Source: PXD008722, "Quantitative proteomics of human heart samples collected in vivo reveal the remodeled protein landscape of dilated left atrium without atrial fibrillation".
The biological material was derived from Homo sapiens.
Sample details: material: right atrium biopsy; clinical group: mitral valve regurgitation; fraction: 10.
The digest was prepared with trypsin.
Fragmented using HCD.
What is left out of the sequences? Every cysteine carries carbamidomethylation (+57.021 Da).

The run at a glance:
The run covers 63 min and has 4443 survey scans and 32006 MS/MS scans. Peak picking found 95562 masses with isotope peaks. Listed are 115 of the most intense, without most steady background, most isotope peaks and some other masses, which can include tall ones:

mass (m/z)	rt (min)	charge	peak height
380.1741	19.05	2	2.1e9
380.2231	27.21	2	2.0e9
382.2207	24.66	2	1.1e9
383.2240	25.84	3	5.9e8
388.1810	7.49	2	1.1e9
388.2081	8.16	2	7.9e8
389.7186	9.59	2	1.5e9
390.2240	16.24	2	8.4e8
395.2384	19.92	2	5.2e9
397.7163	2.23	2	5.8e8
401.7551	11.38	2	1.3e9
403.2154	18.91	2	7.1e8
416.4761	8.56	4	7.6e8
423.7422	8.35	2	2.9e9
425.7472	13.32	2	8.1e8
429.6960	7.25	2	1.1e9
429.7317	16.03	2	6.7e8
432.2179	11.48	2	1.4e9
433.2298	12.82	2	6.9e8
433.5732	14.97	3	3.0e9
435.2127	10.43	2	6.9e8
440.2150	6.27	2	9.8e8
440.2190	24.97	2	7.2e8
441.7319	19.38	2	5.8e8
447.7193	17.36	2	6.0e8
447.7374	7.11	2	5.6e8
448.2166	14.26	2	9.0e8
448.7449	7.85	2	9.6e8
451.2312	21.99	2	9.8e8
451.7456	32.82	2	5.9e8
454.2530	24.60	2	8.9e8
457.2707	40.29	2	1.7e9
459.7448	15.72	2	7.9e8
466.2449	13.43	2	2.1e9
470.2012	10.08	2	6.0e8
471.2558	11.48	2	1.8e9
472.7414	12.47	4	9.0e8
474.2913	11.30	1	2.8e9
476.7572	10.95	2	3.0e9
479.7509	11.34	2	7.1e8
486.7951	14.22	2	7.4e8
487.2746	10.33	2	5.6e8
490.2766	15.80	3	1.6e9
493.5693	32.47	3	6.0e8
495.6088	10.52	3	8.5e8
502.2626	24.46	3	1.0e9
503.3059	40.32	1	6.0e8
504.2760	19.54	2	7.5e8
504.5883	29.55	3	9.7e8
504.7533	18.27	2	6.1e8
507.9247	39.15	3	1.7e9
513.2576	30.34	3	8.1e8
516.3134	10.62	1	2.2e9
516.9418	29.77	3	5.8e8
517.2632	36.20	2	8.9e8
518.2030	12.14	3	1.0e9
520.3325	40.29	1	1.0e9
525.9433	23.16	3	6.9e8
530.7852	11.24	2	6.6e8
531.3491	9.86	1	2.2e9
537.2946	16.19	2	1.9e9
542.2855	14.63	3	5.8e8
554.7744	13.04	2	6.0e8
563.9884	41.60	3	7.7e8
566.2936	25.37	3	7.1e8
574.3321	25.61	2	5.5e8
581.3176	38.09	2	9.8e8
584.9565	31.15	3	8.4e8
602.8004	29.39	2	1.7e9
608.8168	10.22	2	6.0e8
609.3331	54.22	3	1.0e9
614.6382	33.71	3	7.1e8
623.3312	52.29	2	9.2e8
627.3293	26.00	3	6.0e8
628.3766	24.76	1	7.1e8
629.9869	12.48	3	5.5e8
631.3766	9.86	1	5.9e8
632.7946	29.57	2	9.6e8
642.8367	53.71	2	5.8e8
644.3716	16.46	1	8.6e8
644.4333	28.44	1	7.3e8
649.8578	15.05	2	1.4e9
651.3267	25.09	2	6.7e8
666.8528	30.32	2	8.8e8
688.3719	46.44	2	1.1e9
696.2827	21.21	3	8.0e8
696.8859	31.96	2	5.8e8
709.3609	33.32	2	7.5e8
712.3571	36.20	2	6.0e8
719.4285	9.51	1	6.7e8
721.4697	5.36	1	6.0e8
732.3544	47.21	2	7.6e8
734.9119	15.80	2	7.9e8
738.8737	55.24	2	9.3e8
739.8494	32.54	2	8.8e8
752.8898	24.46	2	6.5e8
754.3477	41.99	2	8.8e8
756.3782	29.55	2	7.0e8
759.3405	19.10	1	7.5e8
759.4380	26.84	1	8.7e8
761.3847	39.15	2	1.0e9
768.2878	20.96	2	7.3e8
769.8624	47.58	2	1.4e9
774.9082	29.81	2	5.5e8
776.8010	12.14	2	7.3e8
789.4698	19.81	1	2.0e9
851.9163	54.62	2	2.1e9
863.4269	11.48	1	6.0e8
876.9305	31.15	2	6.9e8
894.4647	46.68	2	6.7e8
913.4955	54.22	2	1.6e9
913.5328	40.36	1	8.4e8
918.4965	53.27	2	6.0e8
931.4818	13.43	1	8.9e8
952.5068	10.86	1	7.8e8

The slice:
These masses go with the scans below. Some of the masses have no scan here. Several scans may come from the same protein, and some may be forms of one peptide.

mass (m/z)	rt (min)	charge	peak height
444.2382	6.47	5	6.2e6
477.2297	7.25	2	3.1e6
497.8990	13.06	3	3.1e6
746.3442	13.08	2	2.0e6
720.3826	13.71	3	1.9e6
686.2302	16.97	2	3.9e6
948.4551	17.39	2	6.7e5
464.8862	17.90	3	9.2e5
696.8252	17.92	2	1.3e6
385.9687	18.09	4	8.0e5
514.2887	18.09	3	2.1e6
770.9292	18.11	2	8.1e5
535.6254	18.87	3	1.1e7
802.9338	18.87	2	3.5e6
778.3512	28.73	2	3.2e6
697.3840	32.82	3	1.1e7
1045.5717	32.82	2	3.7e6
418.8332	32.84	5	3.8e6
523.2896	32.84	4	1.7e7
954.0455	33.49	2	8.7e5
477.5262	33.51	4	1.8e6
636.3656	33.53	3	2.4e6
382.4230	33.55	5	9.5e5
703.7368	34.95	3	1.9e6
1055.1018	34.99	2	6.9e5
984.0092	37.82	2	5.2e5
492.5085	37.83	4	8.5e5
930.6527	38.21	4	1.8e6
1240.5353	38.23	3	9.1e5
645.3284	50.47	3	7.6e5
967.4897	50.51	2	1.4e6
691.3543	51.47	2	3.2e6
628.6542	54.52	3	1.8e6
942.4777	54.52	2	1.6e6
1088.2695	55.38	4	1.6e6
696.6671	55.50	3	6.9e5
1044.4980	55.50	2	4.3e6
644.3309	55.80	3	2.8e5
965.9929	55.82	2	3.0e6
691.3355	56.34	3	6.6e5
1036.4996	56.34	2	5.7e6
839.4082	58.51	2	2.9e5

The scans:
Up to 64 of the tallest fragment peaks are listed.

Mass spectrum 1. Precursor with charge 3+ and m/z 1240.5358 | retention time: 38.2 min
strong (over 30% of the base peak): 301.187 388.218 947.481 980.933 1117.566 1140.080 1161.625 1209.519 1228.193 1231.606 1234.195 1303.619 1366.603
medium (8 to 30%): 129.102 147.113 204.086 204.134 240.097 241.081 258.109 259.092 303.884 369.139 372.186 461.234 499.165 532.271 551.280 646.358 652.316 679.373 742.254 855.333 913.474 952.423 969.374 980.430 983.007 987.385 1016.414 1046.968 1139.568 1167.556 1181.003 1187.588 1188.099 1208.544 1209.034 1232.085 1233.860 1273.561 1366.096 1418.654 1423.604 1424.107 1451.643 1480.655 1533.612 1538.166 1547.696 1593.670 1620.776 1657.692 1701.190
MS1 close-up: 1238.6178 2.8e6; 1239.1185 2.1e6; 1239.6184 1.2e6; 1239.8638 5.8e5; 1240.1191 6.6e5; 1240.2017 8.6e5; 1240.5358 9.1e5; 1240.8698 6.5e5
Likeliest peptide: QEEEQDLDGEKGPSSEGPEEEDGEGFSFKYSPGK at M+2
Confidence: fairly confident
Peaks accounted for:
m/z 129.102: y1-H2O+
m/z 147.113: y1+
m/z 204.134: y2+
m/z 240.097: b2-H2O+
m/z 241.081: b2-NH3+
m/z 258.109: b2+
m/z 259.092: int(EE)
m/z 301.187: y3+
m/z 369.139: b3-H2O+
m/z 372.186: int(GEKG)
m/z 388.218: y4+
m/z 499.165: b4-NH3+
m/z 551.280: y5+
m/z 652.316: y12++
m/z 679.373: y6+
m/z 742.254: b6-NH3+
m/z 855.333: b7-NH3+
m/z 913.474: y8+
m/z 969.374: b8-H2O+
m/z 980.430: y18++
m/z 980.933: y18++ iso1
m/z 987.385: b8+
m/z 1117.566: y10+
m/z 1209.034: y23++
m/z 1233.860: precursor-H2O+++
m/z 1234.195: precursor-NH3+++
m/z 1303.619: y12+
m/z 1366.096: y26++
m/z 1366.603: y26++ iso1
m/z 1418.654: y13+
m/z 1423.604: y27++
m/z 1424.107: y27++ iso1
m/z 1547.696: y14+
m/z 1657.692: y31-NH3++

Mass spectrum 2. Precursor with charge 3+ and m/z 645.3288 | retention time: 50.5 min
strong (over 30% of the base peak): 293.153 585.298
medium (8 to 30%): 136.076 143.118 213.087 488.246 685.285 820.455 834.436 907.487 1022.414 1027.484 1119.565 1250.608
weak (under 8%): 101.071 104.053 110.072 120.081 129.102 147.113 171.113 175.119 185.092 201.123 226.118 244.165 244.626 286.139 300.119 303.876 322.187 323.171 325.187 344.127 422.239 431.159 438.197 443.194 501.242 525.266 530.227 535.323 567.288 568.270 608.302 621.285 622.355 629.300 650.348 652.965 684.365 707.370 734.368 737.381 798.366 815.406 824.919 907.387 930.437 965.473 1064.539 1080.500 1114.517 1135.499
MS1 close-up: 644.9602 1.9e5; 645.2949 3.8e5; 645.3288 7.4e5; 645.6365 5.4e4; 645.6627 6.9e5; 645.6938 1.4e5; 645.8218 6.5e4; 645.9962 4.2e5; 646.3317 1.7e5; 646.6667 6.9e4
Likeliest peptide: GIDPPQVLSPDMVPPSER
Confidence: confident
Peaks accounted for:
m/z 101.071: immonium Q
m/z 104.053: immonium M
m/z 143.118: a2+
m/z 171.113: b2+
m/z 175.119: y1+
m/z 185.092: int(SP)
m/z 201.123: int(LS)
m/z 213.087: int(DP)
m/z 226.118: int(PQ)
m/z 244.626: y4++
m/z 286.139: b3+
m/z 293.153: y5++
m/z 300.119: int(SPD)
m/z 323.171: int(PPQ)
m/z 325.187: int(PQV)
m/z 344.127: int(PDM)
m/z 422.239: int(PPQV)
m/z 431.159: int(SPDM)
m/z 438.197: int(DPPQ)
m/z 443.194: int(PDMV)
m/z 488.246: y4+
m/z 535.323: int(PPQVL)
m/z 567.288: y5-H2O+
m/z 568.270: y5-NH3+
m/z 585.298: y5+
m/z 608.302: b6+
m/z 622.355: int(PPQVLS)
m/z 684.365: y6+
m/z 707.370: b7+
m/z 815.406: y7+
m/z 820.455: b8+
m/z 824.919: y15++
m/z 907.487: b9+
m/z 930.437: y8+
m/z 1027.484: y9+
m/z 1114.517: y10+
m/z 1119.565: b11+
m/z 1250.608: b12+

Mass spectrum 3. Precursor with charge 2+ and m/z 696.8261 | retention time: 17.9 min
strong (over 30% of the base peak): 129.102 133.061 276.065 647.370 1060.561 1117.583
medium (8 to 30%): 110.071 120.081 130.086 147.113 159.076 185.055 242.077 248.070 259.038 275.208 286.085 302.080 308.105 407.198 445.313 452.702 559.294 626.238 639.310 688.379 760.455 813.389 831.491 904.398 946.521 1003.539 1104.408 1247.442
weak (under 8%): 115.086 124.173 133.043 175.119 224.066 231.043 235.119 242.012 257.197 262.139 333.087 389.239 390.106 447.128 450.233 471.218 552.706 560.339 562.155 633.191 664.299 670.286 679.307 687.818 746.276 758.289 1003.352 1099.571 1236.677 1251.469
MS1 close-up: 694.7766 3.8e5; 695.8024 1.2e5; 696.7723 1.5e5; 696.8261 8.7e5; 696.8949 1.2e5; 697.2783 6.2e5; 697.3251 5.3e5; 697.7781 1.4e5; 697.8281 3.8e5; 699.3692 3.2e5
Likeliest peptide: DCGGGDALSN[Deamidated]GIKK
Confidence: confident
Peaks accounted for:
m/z 129.102: y1-H2O+
m/z 130.086: y1-NH3+
m/z 133.043: immonium C(cam)
m/z 147.113: y1+
m/z 248.070: a2+
m/z 257.197: y2-H2O+
m/z 275.208: y2+
m/z 276.065: b2+
m/z 333.087: b3+
m/z 390.106: b4+
m/z 445.313: y4+
m/z 447.128: b5+
m/z 559.294: y12++
m/z 560.339: y5+
m/z 562.155: b6+
m/z 633.191: b7+
m/z 639.310: y13++
m/z 647.370: y6+
m/z 687.818: precursor-H2O++
m/z 746.276: b8+
m/z 760.455: y7+
m/z 831.491: y8+
m/z 946.521: y9+
m/z 1003.539: y10+
m/z 1060.561: y11+
m/z 1099.571: y12-H2O+
m/z 1117.583: y12+

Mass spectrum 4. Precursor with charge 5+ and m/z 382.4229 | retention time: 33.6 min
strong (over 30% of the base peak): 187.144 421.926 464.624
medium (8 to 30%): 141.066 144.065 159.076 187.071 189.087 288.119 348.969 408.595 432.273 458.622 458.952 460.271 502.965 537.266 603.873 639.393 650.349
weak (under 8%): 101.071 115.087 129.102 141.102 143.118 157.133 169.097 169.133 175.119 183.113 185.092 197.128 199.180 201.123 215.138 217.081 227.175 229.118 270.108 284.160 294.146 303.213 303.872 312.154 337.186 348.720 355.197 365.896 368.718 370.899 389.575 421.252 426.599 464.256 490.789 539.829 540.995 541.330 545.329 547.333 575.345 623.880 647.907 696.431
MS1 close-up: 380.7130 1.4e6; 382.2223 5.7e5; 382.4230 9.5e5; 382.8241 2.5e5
Likeliest peptide: ADTLDPALLRPGRLDRK at M+1
Confidence: confident
Peaks accounted for:
m/z 129.102: y1-H2O+
m/z 141.102: int(PA-CO)
m/z 159.076: a2+
m/z 169.097: int(PA)
m/z 187.071: b2+
m/z 187.144: int(TL-CO)
m/z 189.087: int(DT-CO)
m/z 197.128: int(TL-H2O)
m/z 199.180: int(LL-CO)
m/z 201.123: int(LD-CO)
m/z 215.138: int(TL)
m/z 217.081: int(DT)
m/z 227.175: int(LL)
m/z 229.118: int(LD)
m/z 270.108: b3-H2O+
m/z 288.119: b3+
m/z 303.213: y2+
m/z 370.899: y9+++
m/z 408.595: y10+++
m/z 421.252: y7++
m/z 432.273: y11+++
m/z 464.624: y12+++
m/z 490.789: y8-NH3++
m/z 502.965: y13+++
m/z 547.333: y9-NH3++
m/z 603.873: y10-NH3++
m/z 639.393: y11-NH3++
m/z 647.907: y11++
m/z 696.431: y12++

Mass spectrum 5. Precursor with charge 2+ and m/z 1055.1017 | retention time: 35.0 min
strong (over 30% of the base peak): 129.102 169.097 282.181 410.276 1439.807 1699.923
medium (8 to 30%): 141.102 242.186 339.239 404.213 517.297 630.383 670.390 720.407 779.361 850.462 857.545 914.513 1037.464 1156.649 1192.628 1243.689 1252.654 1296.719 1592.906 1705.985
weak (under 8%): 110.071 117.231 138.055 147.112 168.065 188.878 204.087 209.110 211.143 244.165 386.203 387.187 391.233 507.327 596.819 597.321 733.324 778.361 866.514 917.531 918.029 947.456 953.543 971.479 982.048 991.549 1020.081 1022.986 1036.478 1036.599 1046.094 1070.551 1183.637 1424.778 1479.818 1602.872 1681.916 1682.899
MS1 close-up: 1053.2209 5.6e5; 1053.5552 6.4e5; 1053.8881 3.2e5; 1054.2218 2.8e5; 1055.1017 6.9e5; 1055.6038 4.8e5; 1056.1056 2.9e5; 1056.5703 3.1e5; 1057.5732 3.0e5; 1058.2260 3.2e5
Likeliest peptide: APLKPYPVSPSDKVLIQEK
Confidence: confident
Peaks accounted for:
m/z 129.102: y1-H2O+
m/z 141.102: a2+
m/z 147.112: y1+
m/z 169.097: b2+
m/z 211.143: int(PL)
m/z 242.186: int(LK)
m/z 282.181: b3+
m/z 339.239: int(PLK)
m/z 386.203: y3-H2O+
m/z 387.187: y3-NH3+
m/z 404.213: y3+
m/z 410.276: b4+
m/z 507.327: b5+
m/z 517.297: y4+
m/z 630.383: y5+
m/z 670.390: b6+
m/z 720.407: y13++
m/z 850.462: y15++
m/z 857.545: y7+
m/z 866.514: b8+
m/z 914.513: y16++
m/z 917.531: b17++
m/z 918.029: b17++ iso1
m/z 953.543: b9+
m/z 982.048: b18++
m/z 1046.094: precursor-H2O++
m/z 1156.649: y10+
m/z 1243.689: y11+
m/z 1252.654: b12+
m/z 1439.807: y13+
m/z 1479.818: b14+
m/z 1592.906: b15+
m/z 1602.872: y14+
m/z 1681.916: y15-H2O+
m/z 1682.899: y15-NH3+
m/z 1699.923: y15+
m/z 1705.985: b16+

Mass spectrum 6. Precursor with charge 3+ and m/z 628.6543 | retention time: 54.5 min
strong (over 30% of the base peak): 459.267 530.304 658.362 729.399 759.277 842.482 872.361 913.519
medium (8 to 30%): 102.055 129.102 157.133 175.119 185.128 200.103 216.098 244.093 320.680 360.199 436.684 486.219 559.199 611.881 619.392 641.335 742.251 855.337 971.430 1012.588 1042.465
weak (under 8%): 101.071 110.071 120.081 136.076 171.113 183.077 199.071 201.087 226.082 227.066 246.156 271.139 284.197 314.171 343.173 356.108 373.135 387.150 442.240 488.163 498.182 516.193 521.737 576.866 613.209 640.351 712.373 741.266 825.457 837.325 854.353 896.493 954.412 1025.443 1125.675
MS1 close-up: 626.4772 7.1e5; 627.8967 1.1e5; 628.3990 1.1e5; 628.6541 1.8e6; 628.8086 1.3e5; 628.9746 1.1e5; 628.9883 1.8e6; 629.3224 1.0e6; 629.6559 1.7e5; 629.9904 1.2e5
Likeliest peptide: NEEDAAELVALAQAVNAR
Confidence: confident
Peaks accounted for:
m/z 101.071: immonium Q
m/z 102.055: immonium E
m/z 157.133: int(AL-CO)
m/z 171.113: int(VA)
m/z 175.119: y1+
m/z 183.077: int(AE-H2O)
m/z 185.128: int(AL)
m/z 200.103: int(AQ)
m/z 201.087: int(AE)
m/z 216.098: a2+
m/z 226.082: b2-H2O+
m/z 227.066: b2-NH3+
m/z 244.093: b2+
m/z 246.156: y2+
m/z 271.139: int(AQA)
m/z 284.197: int(LVA)
m/z 314.171: int(AEL)
m/z 343.173: y3-NH3+
m/z 356.108: b3-NH3+
m/z 360.199: y3+
m/z 373.135: b3+
m/z 387.150: int(EDAA)
m/z 442.240: y4-NH3+
m/z 459.267: y4+
m/z 488.163: b4+
m/z 530.304: y5+
m/z 559.199: b5+
m/z 613.209: b6-NH3+
m/z 641.335: y6-NH3+
m/z 658.362: y6+
m/z 712.373: y7-NH3+
m/z 729.399: y7+
m/z 741.266: b7-H2O+
m/z 742.251: b7-NH3+
m/z 759.277: b7+
m/z 825.457: y8-NH3+
m/z 842.482: y8+
m/z 854.353: b8-H2O+
m/z 855.337: b8-NH3+
m/z 872.361: b8+
m/z 896.493: y9-NH3+
m/z 913.519: y9+
m/z 954.412: b9-NH3+
m/z 971.430: b9+
m/z 1012.588: y10+
m/z 1025.443: b10-NH3+
m/z 1042.465: b10+
m/z 1125.675: y11+

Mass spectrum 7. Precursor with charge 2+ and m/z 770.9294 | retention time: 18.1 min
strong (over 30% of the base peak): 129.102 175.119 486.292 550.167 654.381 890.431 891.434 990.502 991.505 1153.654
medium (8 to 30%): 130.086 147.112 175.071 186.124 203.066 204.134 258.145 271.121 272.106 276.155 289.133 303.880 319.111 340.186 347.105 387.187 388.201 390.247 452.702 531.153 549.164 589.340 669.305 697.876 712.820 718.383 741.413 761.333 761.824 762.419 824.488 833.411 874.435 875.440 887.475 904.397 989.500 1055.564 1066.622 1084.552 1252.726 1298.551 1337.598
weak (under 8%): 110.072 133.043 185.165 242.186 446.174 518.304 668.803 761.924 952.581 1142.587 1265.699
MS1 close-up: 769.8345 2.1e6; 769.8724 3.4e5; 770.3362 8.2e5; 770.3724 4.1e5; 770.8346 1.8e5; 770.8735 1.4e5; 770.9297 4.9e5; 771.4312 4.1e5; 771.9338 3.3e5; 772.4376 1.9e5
Likeliest peptide: CKVSNKGLPAPIEK
Confidence: confident
Peaks accounted for:
m/z 129.102: y1-H2O+
m/z 130.086: y1-NH3+
m/z 133.043: a1+
m/z 147.112: y1+
m/z 258.145: y2-H2O+
m/z 271.121: b2-H2O+
m/z 272.106: b2-NH3+
m/z 276.155: y2+
m/z 289.133: b2+
m/z 340.186: int(PIE)
m/z 388.201: b3+
m/z 486.292: y4+
m/z 654.381: y6+
m/z 697.876: b13++
m/z 761.924: precursor-H2O++
m/z 762.419: precursor-NH3++
m/z 824.488: y8+
m/z 887.475: b8+
m/z 952.581: y9+
m/z 1055.564: b10+
m/z 1066.622: y10+
m/z 1153.654: y11+
m/z 1252.726: y12+
m/z 1265.699: b12+

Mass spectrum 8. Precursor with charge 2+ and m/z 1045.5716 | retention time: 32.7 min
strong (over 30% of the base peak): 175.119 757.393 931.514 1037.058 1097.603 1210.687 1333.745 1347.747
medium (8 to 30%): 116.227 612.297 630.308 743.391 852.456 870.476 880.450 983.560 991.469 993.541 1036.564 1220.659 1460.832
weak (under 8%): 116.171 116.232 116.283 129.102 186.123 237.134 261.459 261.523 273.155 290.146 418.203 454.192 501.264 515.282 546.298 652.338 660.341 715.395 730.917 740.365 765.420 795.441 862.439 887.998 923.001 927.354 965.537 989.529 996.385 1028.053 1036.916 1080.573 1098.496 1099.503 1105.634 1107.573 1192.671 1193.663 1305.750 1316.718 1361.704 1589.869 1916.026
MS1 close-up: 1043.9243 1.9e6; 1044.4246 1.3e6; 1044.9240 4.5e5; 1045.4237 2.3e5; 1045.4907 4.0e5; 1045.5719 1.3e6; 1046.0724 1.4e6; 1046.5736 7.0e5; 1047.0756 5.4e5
Likeliest peptide: LDSGKELHINLIPNKQDR
Confidence: confident
Peaks accounted for:
m/z 175.119: y1+
m/z 186.123: int(GK)
m/z 273.155: int(SGK)
m/z 290.146: y2+
m/z 418.203: y3+
m/z 501.264: b5+
m/z 546.298: y4+
m/z 612.297: b6-H2O+
m/z 630.308: b6+
m/z 660.341: y5+
m/z 715.395: a7+
m/z 730.917: y12++
m/z 740.365: y6-NH3+
m/z 743.391: b7+
m/z 757.393: y6+
m/z 795.441: y13++
m/z 852.456: a8+
m/z 862.439: b8-H2O+
m/z 870.476: y7+
m/z 880.450: b8+
m/z 887.998: y15++
m/z 923.001: y16-NH3++
m/z 931.514: y16++
m/z 965.537: a9+
m/z 983.560: y8+
m/z 993.541: b9+
m/z 1036.564: precursor-H2O++
m/z 1037.058: precursor-NH3++
m/z 1080.573: y9-NH3+
m/z 1097.603: y9+
m/z 1107.573: b10+
m/z 1192.671: y10-H2O+
m/z 1193.663: y10-NH3+
m/z 1210.687: y10+
m/z 1220.659: b11+
m/z 1305.750: a12+
m/z 1316.718: b12-NH3+
m/z 1333.745: b12+
m/z 1347.747: y11+
m/z 1460.832: y12+
m/z 1589.869: y13+
m/z 1916.026: b17+

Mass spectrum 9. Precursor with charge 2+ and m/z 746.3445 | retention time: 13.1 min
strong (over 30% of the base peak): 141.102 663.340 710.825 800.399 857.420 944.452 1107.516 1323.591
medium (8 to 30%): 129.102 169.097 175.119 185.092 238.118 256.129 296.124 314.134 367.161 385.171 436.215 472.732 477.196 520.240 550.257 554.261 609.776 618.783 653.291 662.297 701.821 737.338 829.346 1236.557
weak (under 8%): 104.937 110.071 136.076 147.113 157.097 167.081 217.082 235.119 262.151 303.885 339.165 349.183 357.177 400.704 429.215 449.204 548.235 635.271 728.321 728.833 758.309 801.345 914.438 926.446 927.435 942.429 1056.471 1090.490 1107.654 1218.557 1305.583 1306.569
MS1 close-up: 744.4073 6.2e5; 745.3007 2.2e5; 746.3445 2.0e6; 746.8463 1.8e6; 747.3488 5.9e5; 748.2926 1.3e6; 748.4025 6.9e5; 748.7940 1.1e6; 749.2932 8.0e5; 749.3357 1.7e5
Likeliest peptide: APSEYSGHLNSSSR
Confidence: confident
Peaks accounted for:
m/z 110.071: immonium H
m/z 136.076: immonium Y
m/z 141.102: a2+
m/z 157.097: int(PS-CO)
m/z 167.081: int(PS-H2O)
m/z 169.097: b2+
m/z 175.119: y1+
m/z 185.092: int(PS)
m/z 217.082: int(SE)
m/z 238.118: b3-H2O+
m/z 256.129: b3+
m/z 262.151: y2+
m/z 296.124: int(PSE-H2O)
m/z 314.134: int(PSE)
m/z 349.183: y3+
m/z 357.177: a4+
m/z 367.161: b4-H2O+
m/z 385.171: b4+
m/z 400.704: y7++
m/z 429.215: y8++
m/z 436.215: y4+
m/z 472.732: y9++
m/z 477.196: int(PSEY)
m/z 520.240: a5+
m/z 548.235: b5+
m/z 550.257: y5+
m/z 554.261: y10++
m/z 609.776: y11-H2O++
m/z 618.783: y11++
m/z 635.271: b6+
m/z 653.291: y12-H2O++
m/z 662.297: y12++
m/z 663.340: y6+
m/z 701.821: y13-H2O++
m/z 710.825: y13++
m/z 737.338: precursor-H2O++
m/z 800.399: y7+
m/z 829.346: b8+
m/z 857.420: y8+
m/z 914.438: a9+
m/z 926.446: y9-H2O+
m/z 927.435: y9-NH3+
m/z 942.429: b9+
m/z 944.452: y9+
m/z 1056.471: b10+
m/z 1090.490: y10-NH3+
m/z 1107.516: y10+
m/z 1218.557: y11-H2O+
m/z 1236.557: y11+
m/z 1305.583: y12-H2O+
m/z 1306.569: y12-NH3+
m/z 1323.591: y12+

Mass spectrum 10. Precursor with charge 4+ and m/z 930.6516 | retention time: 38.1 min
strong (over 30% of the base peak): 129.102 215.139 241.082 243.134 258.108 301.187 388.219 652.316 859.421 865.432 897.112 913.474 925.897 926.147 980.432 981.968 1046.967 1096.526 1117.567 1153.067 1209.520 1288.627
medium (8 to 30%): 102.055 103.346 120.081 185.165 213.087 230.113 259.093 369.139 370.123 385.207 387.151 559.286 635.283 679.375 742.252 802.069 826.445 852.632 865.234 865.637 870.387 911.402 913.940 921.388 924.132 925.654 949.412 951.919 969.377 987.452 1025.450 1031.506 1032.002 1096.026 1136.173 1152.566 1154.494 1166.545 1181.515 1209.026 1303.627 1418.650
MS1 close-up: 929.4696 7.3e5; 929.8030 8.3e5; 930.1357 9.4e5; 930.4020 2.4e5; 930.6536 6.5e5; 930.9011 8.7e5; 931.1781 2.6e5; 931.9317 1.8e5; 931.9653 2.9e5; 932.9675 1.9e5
Likeliest peptide: QEEEQDLDGEKGPSSEGPEEEDGEGFSFKYSPGK at M+2
Confidence: fairly confident
Peaks accounted for:
m/z 102.055: immonium E
m/z 120.081: immonium F
m/z 129.102: y1-H2O+
m/z 230.113: a2+
m/z 241.082: b2-NH3+
m/z 258.108: b2+
m/z 301.187: y3+
m/z 369.139: b3-H2O+
m/z 370.123: b3-NH3+
m/z 387.151: b3+
m/z 388.219: y4+
m/z 559.286: y10++
m/z 652.316: y12++
m/z 679.375: y6+
m/z 742.252: b6-NH3+
m/z 826.445: y7+
m/z 913.474: y8+
m/z 925.654: precursor-H2O++++
m/z 925.897: precursor-NH3++++
m/z 926.147: precursor-NH3++++ iso1
m/z 949.412: y27+++
m/z 951.919: y17++
m/z 969.377: b8-H2O+
m/z 980.432: y18++
m/z 1025.450: y29+++
m/z 1117.567: y10+
m/z 1209.026: y23++
m/z 1209.520: y23++ iso1
m/z 1303.627: y12+
m/z 1418.650: y13+

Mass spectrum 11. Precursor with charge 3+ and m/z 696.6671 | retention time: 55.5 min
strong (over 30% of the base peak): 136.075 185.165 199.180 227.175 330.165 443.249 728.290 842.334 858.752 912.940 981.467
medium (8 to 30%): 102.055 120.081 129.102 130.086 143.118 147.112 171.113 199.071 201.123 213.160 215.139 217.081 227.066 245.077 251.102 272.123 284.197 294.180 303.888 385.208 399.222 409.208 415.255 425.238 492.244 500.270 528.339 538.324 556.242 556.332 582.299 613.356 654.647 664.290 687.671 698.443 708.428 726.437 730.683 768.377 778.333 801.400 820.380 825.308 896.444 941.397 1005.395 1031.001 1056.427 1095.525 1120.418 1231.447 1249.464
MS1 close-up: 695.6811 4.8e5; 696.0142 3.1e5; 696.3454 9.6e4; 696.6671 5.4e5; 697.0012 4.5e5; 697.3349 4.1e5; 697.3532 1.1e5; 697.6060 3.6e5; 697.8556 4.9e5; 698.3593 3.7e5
Likeliest peptide: LLTDILGIEDYNGDM[Oxidation]DFK
Confidence: confident
Peaks accounted for:
m/z 102.055: immonium E
m/z 120.081: immonium F
m/z 129.102: y1-H2O+
m/z 130.086: y1-NH3+
m/z 136.075: immonium Y
m/z 143.118: int(LG-CO)
m/z 147.112: y1+
m/z 171.113: int(LG)
m/z 199.071: int(TD-H2O)
m/z 199.180: a2+
m/z 215.139: int(LT)
m/z 217.081: int(TD)
m/z 227.066: int(ED-H2O)
m/z 227.175: b2+
m/z 245.077: int(ED)
m/z 284.197: int(ILG)
m/z 294.180: y2+
m/z 330.165: int(LTD)
m/z 399.222: int(DILG)
m/z 409.208: y3+
m/z 415.255: a4+
m/z 425.238: b4-H2O+
m/z 443.249: b4+
m/z 492.244: y4-CH4SO+
m/z 528.339: a5+
m/z 538.324: b5-H2O+
m/z 556.242: y4+
m/z 556.332: b5+
m/z 664.290: y6-CH4SO+
m/z 698.443: a7+
m/z 708.428: b7-H2O+
m/z 726.437: b7+
m/z 728.290: y6+
m/z 778.333: y7-CH4SO+
m/z 825.308: y7-NH3+
m/z 842.334: y7+
m/z 941.397: y8-CH4SO+
m/z 1005.395: y8+
m/z 1056.427: y9-CH4SO+
m/z 1120.418: y9+
m/z 1231.447: y10-H2O+
m/z 1249.464: y10+

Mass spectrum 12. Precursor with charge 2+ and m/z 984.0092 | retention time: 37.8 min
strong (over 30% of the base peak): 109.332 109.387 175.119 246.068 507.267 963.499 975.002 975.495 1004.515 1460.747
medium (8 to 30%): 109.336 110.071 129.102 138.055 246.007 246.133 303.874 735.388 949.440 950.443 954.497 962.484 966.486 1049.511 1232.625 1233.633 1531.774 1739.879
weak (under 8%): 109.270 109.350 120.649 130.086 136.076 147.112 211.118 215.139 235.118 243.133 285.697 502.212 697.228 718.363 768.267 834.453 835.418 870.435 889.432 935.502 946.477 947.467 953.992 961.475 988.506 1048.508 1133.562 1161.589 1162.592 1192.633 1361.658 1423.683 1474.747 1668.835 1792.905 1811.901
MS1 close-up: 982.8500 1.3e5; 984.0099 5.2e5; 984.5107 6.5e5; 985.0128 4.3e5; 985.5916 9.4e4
Likeliest peptide: ARAHGLEVEPSALEQGFR
Confidence: confident
Peaks accounted for:
m/z 110.071: immonium H
m/z 175.119: y1+
m/z 211.118: b2-NH3+
m/z 215.139: int(LE-CO)
m/z 243.133: int(LE)
m/z 507.267: y4+
m/z 718.363: b7-NH3+
m/z 735.388: b7+
m/z 834.453: b8+
m/z 870.435: y16++
m/z 935.502: a9+
m/z 946.477: b9-NH3+
m/z 963.499: b9+
m/z 975.002: precursor-H2O++
m/z 975.495: precursor-NH3++
m/z 1004.515: y9+
m/z 1133.562: y10+
m/z 1232.625: y11+
m/z 1233.633: y11+ iso1
m/z 1361.658: y12+
m/z 1460.747: b14+
m/z 1474.747: y13+
m/z 1531.774: y14+
m/z 1668.835: y15+
m/z 1739.879: y16+
m/z 1792.905: b17+

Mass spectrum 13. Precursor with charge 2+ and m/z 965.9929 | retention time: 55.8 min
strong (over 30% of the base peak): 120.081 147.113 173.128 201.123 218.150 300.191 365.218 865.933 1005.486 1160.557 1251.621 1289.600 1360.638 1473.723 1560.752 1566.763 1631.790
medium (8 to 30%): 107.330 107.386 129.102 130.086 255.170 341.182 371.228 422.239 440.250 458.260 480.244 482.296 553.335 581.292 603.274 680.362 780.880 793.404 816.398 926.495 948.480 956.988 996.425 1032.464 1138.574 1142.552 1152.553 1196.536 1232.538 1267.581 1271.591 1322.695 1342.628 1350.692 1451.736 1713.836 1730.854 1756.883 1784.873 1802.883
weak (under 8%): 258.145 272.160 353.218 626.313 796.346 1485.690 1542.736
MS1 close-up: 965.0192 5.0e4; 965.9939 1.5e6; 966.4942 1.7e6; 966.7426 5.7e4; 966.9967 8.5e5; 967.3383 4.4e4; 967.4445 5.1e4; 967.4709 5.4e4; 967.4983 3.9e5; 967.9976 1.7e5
Likeliest peptide: SLVASLAEPDFVVTDFAK with a sodium ion in place of a proton (+21.982 Da) (unlocalised)
Confidence: fairly confident
Peaks accounted for:
m/z 120.081: immonium F
m/z 129.102: y1-H2O+
m/z 130.086: y1-NH3+
m/z 147.113: y1+
m/z 173.128: a2+
m/z 201.123: b2+
m/z 218.150: y2+
m/z 258.145: int(VAS)
m/z 272.160: int(ASL)
m/z 300.191: b3+
m/z 353.218: b4-H2O+
m/z 365.218: y3+
m/z 371.228: b4+
m/z 440.250: b5-H2O+
m/z 458.260: b5+
m/z 480.244: y4+
m/z 553.335: b6-H2O+
m/z 581.292: y5+
m/z 680.362: y6+
m/z 780.880: y14++
m/z 816.398: y15++
m/z 865.933: y16++
m/z 926.495: y8+
m/z 956.988: precursor-H2O++
m/z 1005.486: b10+
m/z 1142.552: y10-H2O+
m/z 1152.553: b11+
m/z 1160.557: y10+
m/z 1251.621: b12+
m/z 1271.591: y11-H2O+
m/z 1289.600: y11+
m/z 1322.695: a13+
m/z 1342.628: y12-H2O+
m/z 1350.692: b13+
m/z 1360.638: y12+
m/z 1451.736: b14+
m/z 1473.723: y13+
m/z 1542.736: y14-H2O+
m/z 1560.752: y14+
m/z 1566.763: b15+
m/z 1631.790: y15+
m/z 1713.836: b16+
m/z 1730.854: y16+
m/z 1756.883: a17+
m/z 1784.873: b17+

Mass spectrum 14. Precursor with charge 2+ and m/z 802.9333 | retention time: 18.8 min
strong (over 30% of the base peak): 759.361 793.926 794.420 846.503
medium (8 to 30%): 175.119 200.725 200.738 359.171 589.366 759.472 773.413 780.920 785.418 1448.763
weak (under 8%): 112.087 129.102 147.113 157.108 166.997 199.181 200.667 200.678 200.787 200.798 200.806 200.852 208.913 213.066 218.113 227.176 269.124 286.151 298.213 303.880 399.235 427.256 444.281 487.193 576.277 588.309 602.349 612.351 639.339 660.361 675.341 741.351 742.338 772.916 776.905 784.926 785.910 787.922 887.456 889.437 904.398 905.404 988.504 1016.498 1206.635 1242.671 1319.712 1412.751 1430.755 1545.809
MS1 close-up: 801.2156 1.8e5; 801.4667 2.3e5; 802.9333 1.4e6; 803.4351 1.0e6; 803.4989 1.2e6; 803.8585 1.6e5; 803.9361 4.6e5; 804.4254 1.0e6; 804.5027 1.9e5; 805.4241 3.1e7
Likeliest peptide: REIGTSDKEILTSR
Confidence: confident
Peaks accounted for:
m/z 112.087: immonium R-NH3
m/z 157.108: y1-H2O+
m/z 175.119: y1+
m/z 199.181: int(IL-CO)
m/z 227.176: int(IL)
m/z 269.124: b2-NH3+
m/z 286.151: b2+
m/z 399.235: b3+
m/z 589.366: y5+
m/z 660.361: y12++
m/z 741.351: b7-H2O+
m/z 742.338: b7-NH3+
m/z 759.361: b7+
m/z 793.926: precursor-H2O++
m/z 794.420: precursor-NH3++
m/z 846.503: y7+
m/z 887.456: b8+
m/z 988.504: a9+
m/z 1016.498: b9+
m/z 1206.635: y11+
m/z 1242.671: b11+
m/z 1319.712: y12+
m/z 1412.751: b13-H2O+
m/z 1430.755: b13+
m/z 1448.763: y13+

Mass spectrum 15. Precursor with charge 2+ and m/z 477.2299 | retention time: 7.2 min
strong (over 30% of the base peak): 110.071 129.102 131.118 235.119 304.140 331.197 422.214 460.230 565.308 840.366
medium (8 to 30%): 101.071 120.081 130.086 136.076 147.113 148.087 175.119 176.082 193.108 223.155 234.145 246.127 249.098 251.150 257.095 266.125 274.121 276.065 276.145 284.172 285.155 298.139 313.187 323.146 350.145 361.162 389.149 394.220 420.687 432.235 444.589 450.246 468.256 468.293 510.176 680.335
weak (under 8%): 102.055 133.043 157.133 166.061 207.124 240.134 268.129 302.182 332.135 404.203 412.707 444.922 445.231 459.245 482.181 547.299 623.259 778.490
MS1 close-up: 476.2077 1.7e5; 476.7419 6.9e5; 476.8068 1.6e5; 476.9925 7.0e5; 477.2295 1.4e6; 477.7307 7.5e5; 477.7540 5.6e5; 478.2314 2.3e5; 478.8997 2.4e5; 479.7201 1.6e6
Likeliest peptide: LCDPHPSK
Confidence: confident
Peaks accounted for:
m/z 110.071: immonium H
m/z 129.102: y1-H2O+
m/z 130.086: y1-NH3+
m/z 133.043: immonium C(cam)
m/z 147.113: y1+
m/z 234.145: y2+
m/z 246.127: a2+
m/z 274.121: b2+
m/z 313.187: y3-H2O+
m/z 331.197: y3+
m/z 350.145: int(DPH)
m/z 389.149: b3+
m/z 420.687: y7++
m/z 450.246: y4-H2O+
m/z 468.256: y4+
m/z 510.176: int(CDPH)
m/z 547.299: y5-H2O+
m/z 565.308: y5+
m/z 623.259: b5+
m/z 680.335: y6+
m/z 840.366: y7+

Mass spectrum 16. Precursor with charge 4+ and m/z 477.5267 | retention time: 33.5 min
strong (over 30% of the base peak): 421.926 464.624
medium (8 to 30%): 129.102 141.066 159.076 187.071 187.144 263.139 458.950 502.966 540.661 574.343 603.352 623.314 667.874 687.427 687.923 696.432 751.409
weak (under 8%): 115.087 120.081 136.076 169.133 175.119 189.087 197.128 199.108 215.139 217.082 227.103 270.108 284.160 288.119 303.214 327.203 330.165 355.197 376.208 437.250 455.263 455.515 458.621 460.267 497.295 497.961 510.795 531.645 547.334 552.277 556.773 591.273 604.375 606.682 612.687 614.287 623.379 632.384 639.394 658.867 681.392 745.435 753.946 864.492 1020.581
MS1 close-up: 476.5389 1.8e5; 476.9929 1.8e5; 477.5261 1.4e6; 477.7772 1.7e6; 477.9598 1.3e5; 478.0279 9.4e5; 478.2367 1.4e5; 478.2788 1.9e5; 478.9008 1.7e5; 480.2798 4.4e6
Likeliest peptide: ADTLDPALLRPGRLDRK
Confidence: confident
Peaks accounted for:
m/z 129.102: y1-H2O+
m/z 159.076: a2+
m/z 187.071: b2+
m/z 187.144: int(TL-CO)
m/z 189.087: int(DT-CO)
m/z 197.128: int(TL-H2O)
m/z 215.139: int(TL)
m/z 217.082: int(DT)
m/z 270.108: b3-H2O+
m/z 288.119: b3+
m/z 303.214: y2+
m/z 330.165: int(DTL)
m/z 464.624: y12+++
m/z 502.966: y13+++
m/z 540.661: y14+++
m/z 547.334: y9-NH3++
m/z 574.343: y15+++
m/z 612.687: y16+++
m/z 639.394: y11-NH3++
m/z 687.427: y5+
m/z 687.923: y12-NH3++
m/z 696.432: y12++
m/z 753.946: y13++

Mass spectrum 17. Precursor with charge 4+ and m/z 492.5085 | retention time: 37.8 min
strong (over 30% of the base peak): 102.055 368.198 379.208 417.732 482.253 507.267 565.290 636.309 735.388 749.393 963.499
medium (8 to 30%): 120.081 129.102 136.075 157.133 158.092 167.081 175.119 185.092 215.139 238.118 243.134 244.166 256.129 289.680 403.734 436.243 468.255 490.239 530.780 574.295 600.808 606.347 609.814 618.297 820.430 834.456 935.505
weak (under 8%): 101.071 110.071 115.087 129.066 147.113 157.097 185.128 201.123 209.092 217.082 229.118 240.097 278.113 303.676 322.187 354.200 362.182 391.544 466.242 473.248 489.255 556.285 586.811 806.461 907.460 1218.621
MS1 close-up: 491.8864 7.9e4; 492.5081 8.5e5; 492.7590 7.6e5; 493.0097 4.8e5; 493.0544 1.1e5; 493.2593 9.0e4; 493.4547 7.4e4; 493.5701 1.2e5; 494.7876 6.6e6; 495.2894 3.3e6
Same neutral mass as scan 12, at another charge and at about the same time. Shared peaks include that scan's b7+, b8+, b9+, y1+ and y4+.
Likeliest peptide: ARAHGLEVEPSALEQGFR
Confidence: confident
Peaks accounted for:
m/z 101.071: immonium Q
m/z 102.055: immonium E
m/z 110.071: immonium H
m/z 120.081: immonium F
m/z 157.097: int(PS-CO)
m/z 157.133: int(AL-CO)
m/z 158.092: y1-NH3+
m/z 167.081: int(PS-H2O)
m/z 175.119: y1+
m/z 185.092: int(PS)
m/z 185.128: int(AL)
m/z 201.123: int(EV-CO)
m/z 215.139: int(LE-CO)
m/z 229.118: int(EV)
m/z 238.118: int(PSA-H2O)
m/z 243.134: int(LE)
m/z 256.129: int(PSA)
m/z 303.676: b6++
m/z 322.187: y2+
m/z 362.182: y3-NH3+
m/z 368.198: b7++
m/z 379.208: y3+
m/z 417.732: b8++
m/z 436.243: b4+
m/z 473.248: b9-H2O++
m/z 482.253: b9++
m/z 489.255: y4-H2O+
m/z 490.239: y4-NH3+
m/z 507.267: y4+
m/z 530.780: b10++
m/z 565.290: b11-H2O++
m/z 574.295: b11++
m/z 600.808: b12-H2O++
m/z 606.347: b6+
m/z 609.814: b12++
m/z 618.297: y5-H2O+
m/z 636.309: y5+
m/z 735.388: b7+
m/z 749.393: y6+
m/z 806.461: a8+
m/z 820.430: y7+
m/z 834.456: b8+
m/z 907.460: y8+
m/z 935.505: a9+
m/z 963.499: b9+
m/z 1218.621: b12+

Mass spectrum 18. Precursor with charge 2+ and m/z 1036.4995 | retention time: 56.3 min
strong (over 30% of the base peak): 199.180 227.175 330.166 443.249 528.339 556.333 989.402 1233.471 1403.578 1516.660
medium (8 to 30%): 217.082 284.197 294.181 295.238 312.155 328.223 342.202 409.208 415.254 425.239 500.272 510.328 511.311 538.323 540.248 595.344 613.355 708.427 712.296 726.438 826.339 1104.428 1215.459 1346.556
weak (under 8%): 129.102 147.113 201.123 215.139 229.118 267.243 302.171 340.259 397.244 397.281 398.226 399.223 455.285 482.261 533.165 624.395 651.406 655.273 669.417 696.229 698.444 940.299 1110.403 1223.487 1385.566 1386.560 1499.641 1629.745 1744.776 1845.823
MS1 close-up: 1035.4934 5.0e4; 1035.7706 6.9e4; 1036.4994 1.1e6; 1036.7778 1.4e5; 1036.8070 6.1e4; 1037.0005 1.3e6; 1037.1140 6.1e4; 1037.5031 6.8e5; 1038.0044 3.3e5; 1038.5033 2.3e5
Relative to scan 11, the neutral mass is about 16.00 Da lighter. The peaks in common include that scan's b2+, b4+, b5+, b7+, y1+, y2+ and y3+. Shifted by that mass: that scan's y4+ to 540.248, y6+ to 712.296, y7+ to 826.339, y8+ to 989.402, y9+ to 1104.428.
Likeliest peptide: LLTDILGIEDYNGDMDFK
Confidence: confident
Peaks accounted for:
m/z 129.102: y1-H2O+
m/z 147.113: y1+
m/z 199.180: a2+
m/z 201.123: int(DI-CO)
m/z 215.139: int(LT)
m/z 217.082: int(TD)
m/z 227.175: b2+
m/z 229.118: int(DI)
m/z 284.197: int(ILG)
m/z 294.181: y2+
m/z 312.155: int(LTD-H2O)
m/z 328.223: b3+
m/z 330.166: int(LTD)
m/z 342.202: int(DIL)
m/z 397.281: int(ILGI)
m/z 399.223: int(DILG)
m/z 409.208: y3+
m/z 415.254: a4+
m/z 425.239: b4-H2O+
m/z 443.249: b4+
m/z 528.339: a5+
m/z 538.323: b5-H2O+
m/z 540.248: y4+
m/z 556.333: b5+
m/z 651.406: b6-H2O+
m/z 655.273: y5+
m/z 669.417: b6+
m/z 698.444: a7+
m/z 708.427: b7-H2O+
m/z 712.296: y6+
m/z 726.438: b7+
m/z 826.339: y7+
m/z 989.402: y8+
m/z 1104.428: y9+
m/z 1215.459: y10-H2O+
m/z 1233.471: y10+
m/z 1346.556: y11+
m/z 1385.566: y12-H2O+
m/z 1386.560: y12-NH3+
m/z 1403.578: y12+
m/z 1499.641: y13-NH3+
m/z 1516.660: y13+
m/z 1629.745: y14+
m/z 1744.776: y15+
m/z 1845.823: y16+

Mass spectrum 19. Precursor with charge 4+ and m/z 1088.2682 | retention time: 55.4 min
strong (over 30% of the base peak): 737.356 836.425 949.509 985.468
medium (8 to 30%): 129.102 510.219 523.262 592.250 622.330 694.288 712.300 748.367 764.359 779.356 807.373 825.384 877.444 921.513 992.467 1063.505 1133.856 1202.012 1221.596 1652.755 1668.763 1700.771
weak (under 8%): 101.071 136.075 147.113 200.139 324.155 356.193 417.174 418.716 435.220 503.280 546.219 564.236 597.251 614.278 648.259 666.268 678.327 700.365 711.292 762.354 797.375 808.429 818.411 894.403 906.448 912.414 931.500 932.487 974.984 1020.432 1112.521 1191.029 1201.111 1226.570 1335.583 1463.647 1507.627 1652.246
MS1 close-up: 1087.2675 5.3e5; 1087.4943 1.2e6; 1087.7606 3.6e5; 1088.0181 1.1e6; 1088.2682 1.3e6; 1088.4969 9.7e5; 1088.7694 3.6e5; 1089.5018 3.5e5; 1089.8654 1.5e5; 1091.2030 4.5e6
Likeliest peptide: HSNALVDVLPPEADSSIMMLTSDQKPDVMYADIGGM[Oxidation]DIQK at M+2
Confidence: leaning
Next best: HSNALVDVLPPEADSSIMMLTSDQ[Deamidated]KPDVMYADIGGM[Oxidation]DIQK at M+1 - doubtful
Peaks accounted for, assuming the first:
m/z 101.071: immonium Q
m/z 129.102: y1-H2O+
m/z 136.075: immonium Y
m/z 147.113: y1+
m/z 324.155: int(PPE)
m/z 418.716: b8++
m/z 503.280: y4+
m/z 510.219: int(PPEAD)
m/z 523.262: b5+
m/z 597.251: int(PPEADS)
m/z 622.330: b6+
m/z 700.365: y7-CH4SO+
m/z 737.356: b7+
m/z 764.359: y7+
m/z 808.429: a8+
m/z 818.411: b8-H2O+
m/z 836.425: b8+
m/z 877.444: y8+
m/z 921.513: a9+
m/z 931.500: b9-H2O+
m/z 932.487: b9-NH3+
m/z 949.509: b9+
m/z 992.467: y9+
m/z 1063.505: y10+
m/z 1133.856: y31+++
m/z 1226.570: y11+
m/z 1668.763: y15+

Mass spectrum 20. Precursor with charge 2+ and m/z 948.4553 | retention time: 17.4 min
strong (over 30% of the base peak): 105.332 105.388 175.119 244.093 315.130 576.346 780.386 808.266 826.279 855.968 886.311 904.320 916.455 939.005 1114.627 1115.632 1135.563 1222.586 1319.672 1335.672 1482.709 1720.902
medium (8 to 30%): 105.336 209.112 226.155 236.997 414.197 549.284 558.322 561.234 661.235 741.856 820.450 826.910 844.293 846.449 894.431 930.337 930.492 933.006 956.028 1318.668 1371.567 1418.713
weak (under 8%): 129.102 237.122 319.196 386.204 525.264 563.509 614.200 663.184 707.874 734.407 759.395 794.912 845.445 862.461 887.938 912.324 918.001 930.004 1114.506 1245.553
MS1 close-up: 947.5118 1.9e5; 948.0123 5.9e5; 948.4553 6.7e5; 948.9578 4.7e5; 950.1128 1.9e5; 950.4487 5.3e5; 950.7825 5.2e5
Likeliest peptide: DQAVM[Oxidation]ISGESGAGKTEATK
Confidence: confident
Peaks accounted for:
m/z 129.102: y1-H2O+
m/z 244.093: b2+
m/z 315.130: b3+
m/z 319.196: y3+
m/z 386.204: a4+
m/z 414.197: b4+
m/z 549.284: y5+
m/z 561.234: b5+
m/z 734.407: y7+
m/z 741.856: y15++
m/z 794.912: y17-CH4SO++
m/z 826.910: y17++
m/z 845.445: y9-NH3+
m/z 846.449: y9-NH3+ iso1
m/z 862.461: y9+
m/z 916.455: precursor-CH4SO++
m/z 1135.563: y12+
m/z 1222.586: y13+
m/z 1335.672: y14+
m/z 1418.713: y15-CH4SO+
m/z 1482.709: y15+

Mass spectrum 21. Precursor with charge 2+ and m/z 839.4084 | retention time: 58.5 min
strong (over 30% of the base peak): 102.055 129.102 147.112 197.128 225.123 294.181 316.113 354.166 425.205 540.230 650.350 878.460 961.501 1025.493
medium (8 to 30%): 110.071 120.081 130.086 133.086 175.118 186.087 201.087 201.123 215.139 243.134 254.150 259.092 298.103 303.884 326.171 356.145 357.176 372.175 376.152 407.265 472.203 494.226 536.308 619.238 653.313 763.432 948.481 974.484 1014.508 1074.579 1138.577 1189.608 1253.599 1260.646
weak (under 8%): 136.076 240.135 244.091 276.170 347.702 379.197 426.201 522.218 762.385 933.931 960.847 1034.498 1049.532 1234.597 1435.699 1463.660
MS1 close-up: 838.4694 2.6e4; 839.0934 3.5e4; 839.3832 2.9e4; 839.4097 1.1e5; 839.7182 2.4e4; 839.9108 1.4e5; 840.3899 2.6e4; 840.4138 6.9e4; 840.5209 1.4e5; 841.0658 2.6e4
Likeliest peptide: [Gln->pyro-Glu]-QLEADIM[Oxidation]DINEIFK
Confidence: confident
Peaks accounted for:
m/z 102.055: immonium E
m/z 120.081: immonium F
m/z 129.102: y1-H2O+
m/z 130.086: y1-NH3+
m/z 147.112: y1+
m/z 197.128: a2+
m/z 201.087: int(EA)
m/z 215.139: int(LE-CO)
m/z 225.123: b2+
m/z 243.134: int(LE)
m/z 244.091: int(NE)
m/z 276.170: y2-H2O+
m/z 294.181: y2+
m/z 298.103: int(EAD-H2O)
m/z 316.113: int(EAD)
m/z 326.171: a3+
m/z 354.166: b3+
m/z 357.176: int(INE)
m/z 376.152: int(DIM[Oxidation])
m/z 407.265: y3+
m/z 425.205: b4+
m/z 472.203: int(DINE)
m/z 522.218: b5-H2O+
m/z 536.308: y4+
m/z 540.230: b5+
m/z 650.350: y5+
m/z 653.313: b6+
m/z 763.432: y6+
m/z 878.460: y7+
m/z 961.501: y8-CH4SO+
m/z 1025.493: y8+
m/z 1074.579: y9-CH4SO+
m/z 1138.577: y9+
m/z 1189.608: y10-CH4SO+
m/z 1253.599: y10+
m/z 1260.646: y11-CH4SO+

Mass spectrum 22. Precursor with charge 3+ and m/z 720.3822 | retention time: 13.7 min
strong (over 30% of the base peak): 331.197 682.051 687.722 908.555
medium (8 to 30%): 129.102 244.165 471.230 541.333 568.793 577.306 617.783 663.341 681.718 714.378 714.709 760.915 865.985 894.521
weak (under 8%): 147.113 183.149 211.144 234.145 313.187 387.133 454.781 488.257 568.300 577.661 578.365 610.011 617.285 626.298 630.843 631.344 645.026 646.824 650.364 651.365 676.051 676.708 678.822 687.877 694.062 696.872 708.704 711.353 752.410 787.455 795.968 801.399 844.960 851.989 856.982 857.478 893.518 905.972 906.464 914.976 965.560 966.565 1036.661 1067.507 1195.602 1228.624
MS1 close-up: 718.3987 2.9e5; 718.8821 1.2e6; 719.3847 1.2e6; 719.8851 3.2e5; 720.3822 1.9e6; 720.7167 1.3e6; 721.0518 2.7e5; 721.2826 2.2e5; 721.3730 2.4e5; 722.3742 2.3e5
Likeliest peptide: QRADS[Phospho]RESLKPAAKPLPSK
Confidence: tentative
Next best: QRADSRES[Phospho]LKPAAKPLPSK - tentative
Peaks accounted for, assuming the first:
m/z 129.102: y1-H2O+
m/z 147.113: y1+
m/z 183.149: int(PL-CO)
m/z 211.144: int(PL)
m/z 234.145: y2+
m/z 313.187: y3-H2O+
m/z 331.197: y3+
m/z 454.781: y9++
m/z 471.230: b4+
m/z 541.333: y5+
m/z 577.306: b10-H3PO4++
m/z 578.365: int(PAAKPL)
m/z 617.285: b10-H2O++
m/z 617.783: b10-NH3++
m/z 626.298: b10++
m/z 687.722: precursor-H3PO4+++
m/z 696.872: b13-H3PO4++
m/z 714.378: precursor-H2O+++
m/z 714.709: precursor-NH3+++
m/z 760.915: b14-H3PO4++
m/z 795.968: y15-H3PO4++
m/z 801.399: b14-NH3++
m/z 844.960: y15++
m/z 865.985: b16-H3PO4++
m/z 905.972: b16-H2O++
m/z 906.464: b16-NH3++
m/z 908.555: y9+
m/z 914.976: b16++

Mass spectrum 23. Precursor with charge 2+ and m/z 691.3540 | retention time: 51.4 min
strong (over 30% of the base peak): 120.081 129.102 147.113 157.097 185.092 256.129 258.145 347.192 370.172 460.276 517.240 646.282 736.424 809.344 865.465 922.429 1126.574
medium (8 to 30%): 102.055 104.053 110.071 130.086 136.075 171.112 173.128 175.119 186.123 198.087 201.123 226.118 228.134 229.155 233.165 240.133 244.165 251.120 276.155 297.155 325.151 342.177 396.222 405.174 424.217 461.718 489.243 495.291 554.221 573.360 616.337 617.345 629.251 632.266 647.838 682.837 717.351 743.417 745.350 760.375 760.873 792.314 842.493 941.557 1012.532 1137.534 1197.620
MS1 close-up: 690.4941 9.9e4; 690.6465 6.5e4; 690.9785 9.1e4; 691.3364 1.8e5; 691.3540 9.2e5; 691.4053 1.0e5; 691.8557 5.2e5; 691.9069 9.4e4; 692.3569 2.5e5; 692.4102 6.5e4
Likeliest peptide: no peptide assigned

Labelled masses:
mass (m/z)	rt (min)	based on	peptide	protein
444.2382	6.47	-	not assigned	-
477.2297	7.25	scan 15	LCDPHPSK	UBE3A
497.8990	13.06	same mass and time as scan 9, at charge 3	APSEYSGHLNSSSR	LRRFIP1
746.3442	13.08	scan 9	APSEYSGHLNSSSR	LRRFIP1
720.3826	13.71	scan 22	QRADS[Phospho]RESLKPAAKPLPSK (site uncertain)	MAP1B
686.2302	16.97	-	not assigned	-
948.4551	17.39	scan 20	DQAVM[Oxidation]ISGESGAGKTEATK	MYO1C
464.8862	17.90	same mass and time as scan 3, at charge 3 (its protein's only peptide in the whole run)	DCGGGDALSN[Deamidated]GIKK	OSBPL1A (rests on one peptide)
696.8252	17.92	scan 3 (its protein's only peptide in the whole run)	DCGGGDALSN[Deamidated]GIKK	OSBPL1A (rests on one peptide)
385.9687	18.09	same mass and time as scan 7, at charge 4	CKVSNKGLPAPIEK	IGHG2
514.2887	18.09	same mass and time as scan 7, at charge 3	CKVSNKGLPAPIEK	IGHG2
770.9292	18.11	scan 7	CKVSNKGLPAPIEK	IGHG2
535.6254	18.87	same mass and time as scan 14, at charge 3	REIGTSDKEILTSR	PNPT1
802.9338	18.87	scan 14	REIGTSDKEILTSR	PNPT1
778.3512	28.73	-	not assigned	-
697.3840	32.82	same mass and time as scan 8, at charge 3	LDSGKELHINLIPNKQDR	HSP90AA1
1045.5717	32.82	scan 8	LDSGKELHINLIPNKQDR	HSP90AA1
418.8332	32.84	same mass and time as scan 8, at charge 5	LDSGKELHINLIPNKQDR	HSP90AA1
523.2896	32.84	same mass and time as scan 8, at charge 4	LDSGKELHINLIPNKQDR	HSP90AA1
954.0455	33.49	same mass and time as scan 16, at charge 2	ADTLDPALLRPGRLDRK	PSMC4
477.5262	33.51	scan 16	ADTLDPALLRPGRLDRK	PSMC4
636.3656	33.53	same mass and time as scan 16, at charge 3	ADTLDPALLRPGRLDRK	PSMC4
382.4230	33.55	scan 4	ADTLDPALLRPGRLDRK at M+1	PSMC4
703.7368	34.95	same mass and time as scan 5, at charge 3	APLKPYPVSPSDKVLIQEK	IARS1
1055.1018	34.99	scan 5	APLKPYPVSPSDKVLIQEK	IARS1
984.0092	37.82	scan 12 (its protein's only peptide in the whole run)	ARAHGLEVEPSALEQGFR	HDHD3 (rests on one peptide)
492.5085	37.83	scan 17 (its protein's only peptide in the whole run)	ARAHGLEVEPSALEQGFR	HDHD3 (rests on one peptide)
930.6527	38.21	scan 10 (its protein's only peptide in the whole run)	QEEEQDLDGEKGPSSEGPEEEDGEGFSFKYSPGK at M+2	MXRA7 (rests on one peptide)
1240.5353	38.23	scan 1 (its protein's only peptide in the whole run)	QEEEQDLDGEKGPSSEGPEEEDGEGFSFKYSPGK at M+2	MXRA7 (rests on one peptide)
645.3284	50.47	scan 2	GIDPPQVLSPDMVPPSER	EPS15L1
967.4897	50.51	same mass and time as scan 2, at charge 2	GIDPPQVLSPDMVPPSER	EPS15L1
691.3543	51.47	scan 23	not assigned	-
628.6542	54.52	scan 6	NEEDAAELVALAQAVNAR	UBA1
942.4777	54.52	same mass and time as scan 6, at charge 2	NEEDAAELVALAQAVNAR	UBA1
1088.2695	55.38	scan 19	HSNALVDVLPPEADSSIMMLTSDQKPDVMYADIGGM[Oxidation]DIQK at M+2 (uncertain)	PSMC4
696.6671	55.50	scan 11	LLTDILGIEDYNGDM[Oxidation]DFK	PNPT1
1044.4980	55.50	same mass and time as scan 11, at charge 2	LLTDILGIEDYNGDM[Oxidation]DFK	PNPT1
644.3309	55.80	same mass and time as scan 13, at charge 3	SLVASLAEPDFVVTDFAK and a sodium ion in place of a proton (+21.982 Da), position not fixed by the fragments	UBA1
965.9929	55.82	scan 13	SLVASLAEPDFVVTDFAK + a sodium ion in place of a proton (+21.982 Da) (site open)	UBA1
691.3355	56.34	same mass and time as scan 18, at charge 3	LLTDILGIEDYNGDMDFK	PNPT1
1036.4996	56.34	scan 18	LLTDILGIEDYNGDMDFK	PNPT1
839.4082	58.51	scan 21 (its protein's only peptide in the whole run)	[Gln->pyro-Glu]-QLEADIM[Oxidation]DINEIFK	STX7 (rests on one peptide)

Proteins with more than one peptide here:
- Scans 4, 16 and 19: 2 peptides of 26S proteasome regulatory subunit 6B (PSMC4, P43686). These scans cover residues 135-174 and 314-330 of its 418 residues.
- Scans 6 and 13: 2 peptides of Ubiquitin-like modifier-activating enzyme 1 (UBA1, P22314). These scans cover residues 305-322 and 351-368 of its 1058 residues.
- Scans 11, 14 and 18: 2 peptides of Polyribonucleotide nucleotidyltransferase 1, mitochondrial (PNPT1, Q8TCS8). These scans cover residues 119-132 and 529-546 of its 783 residues.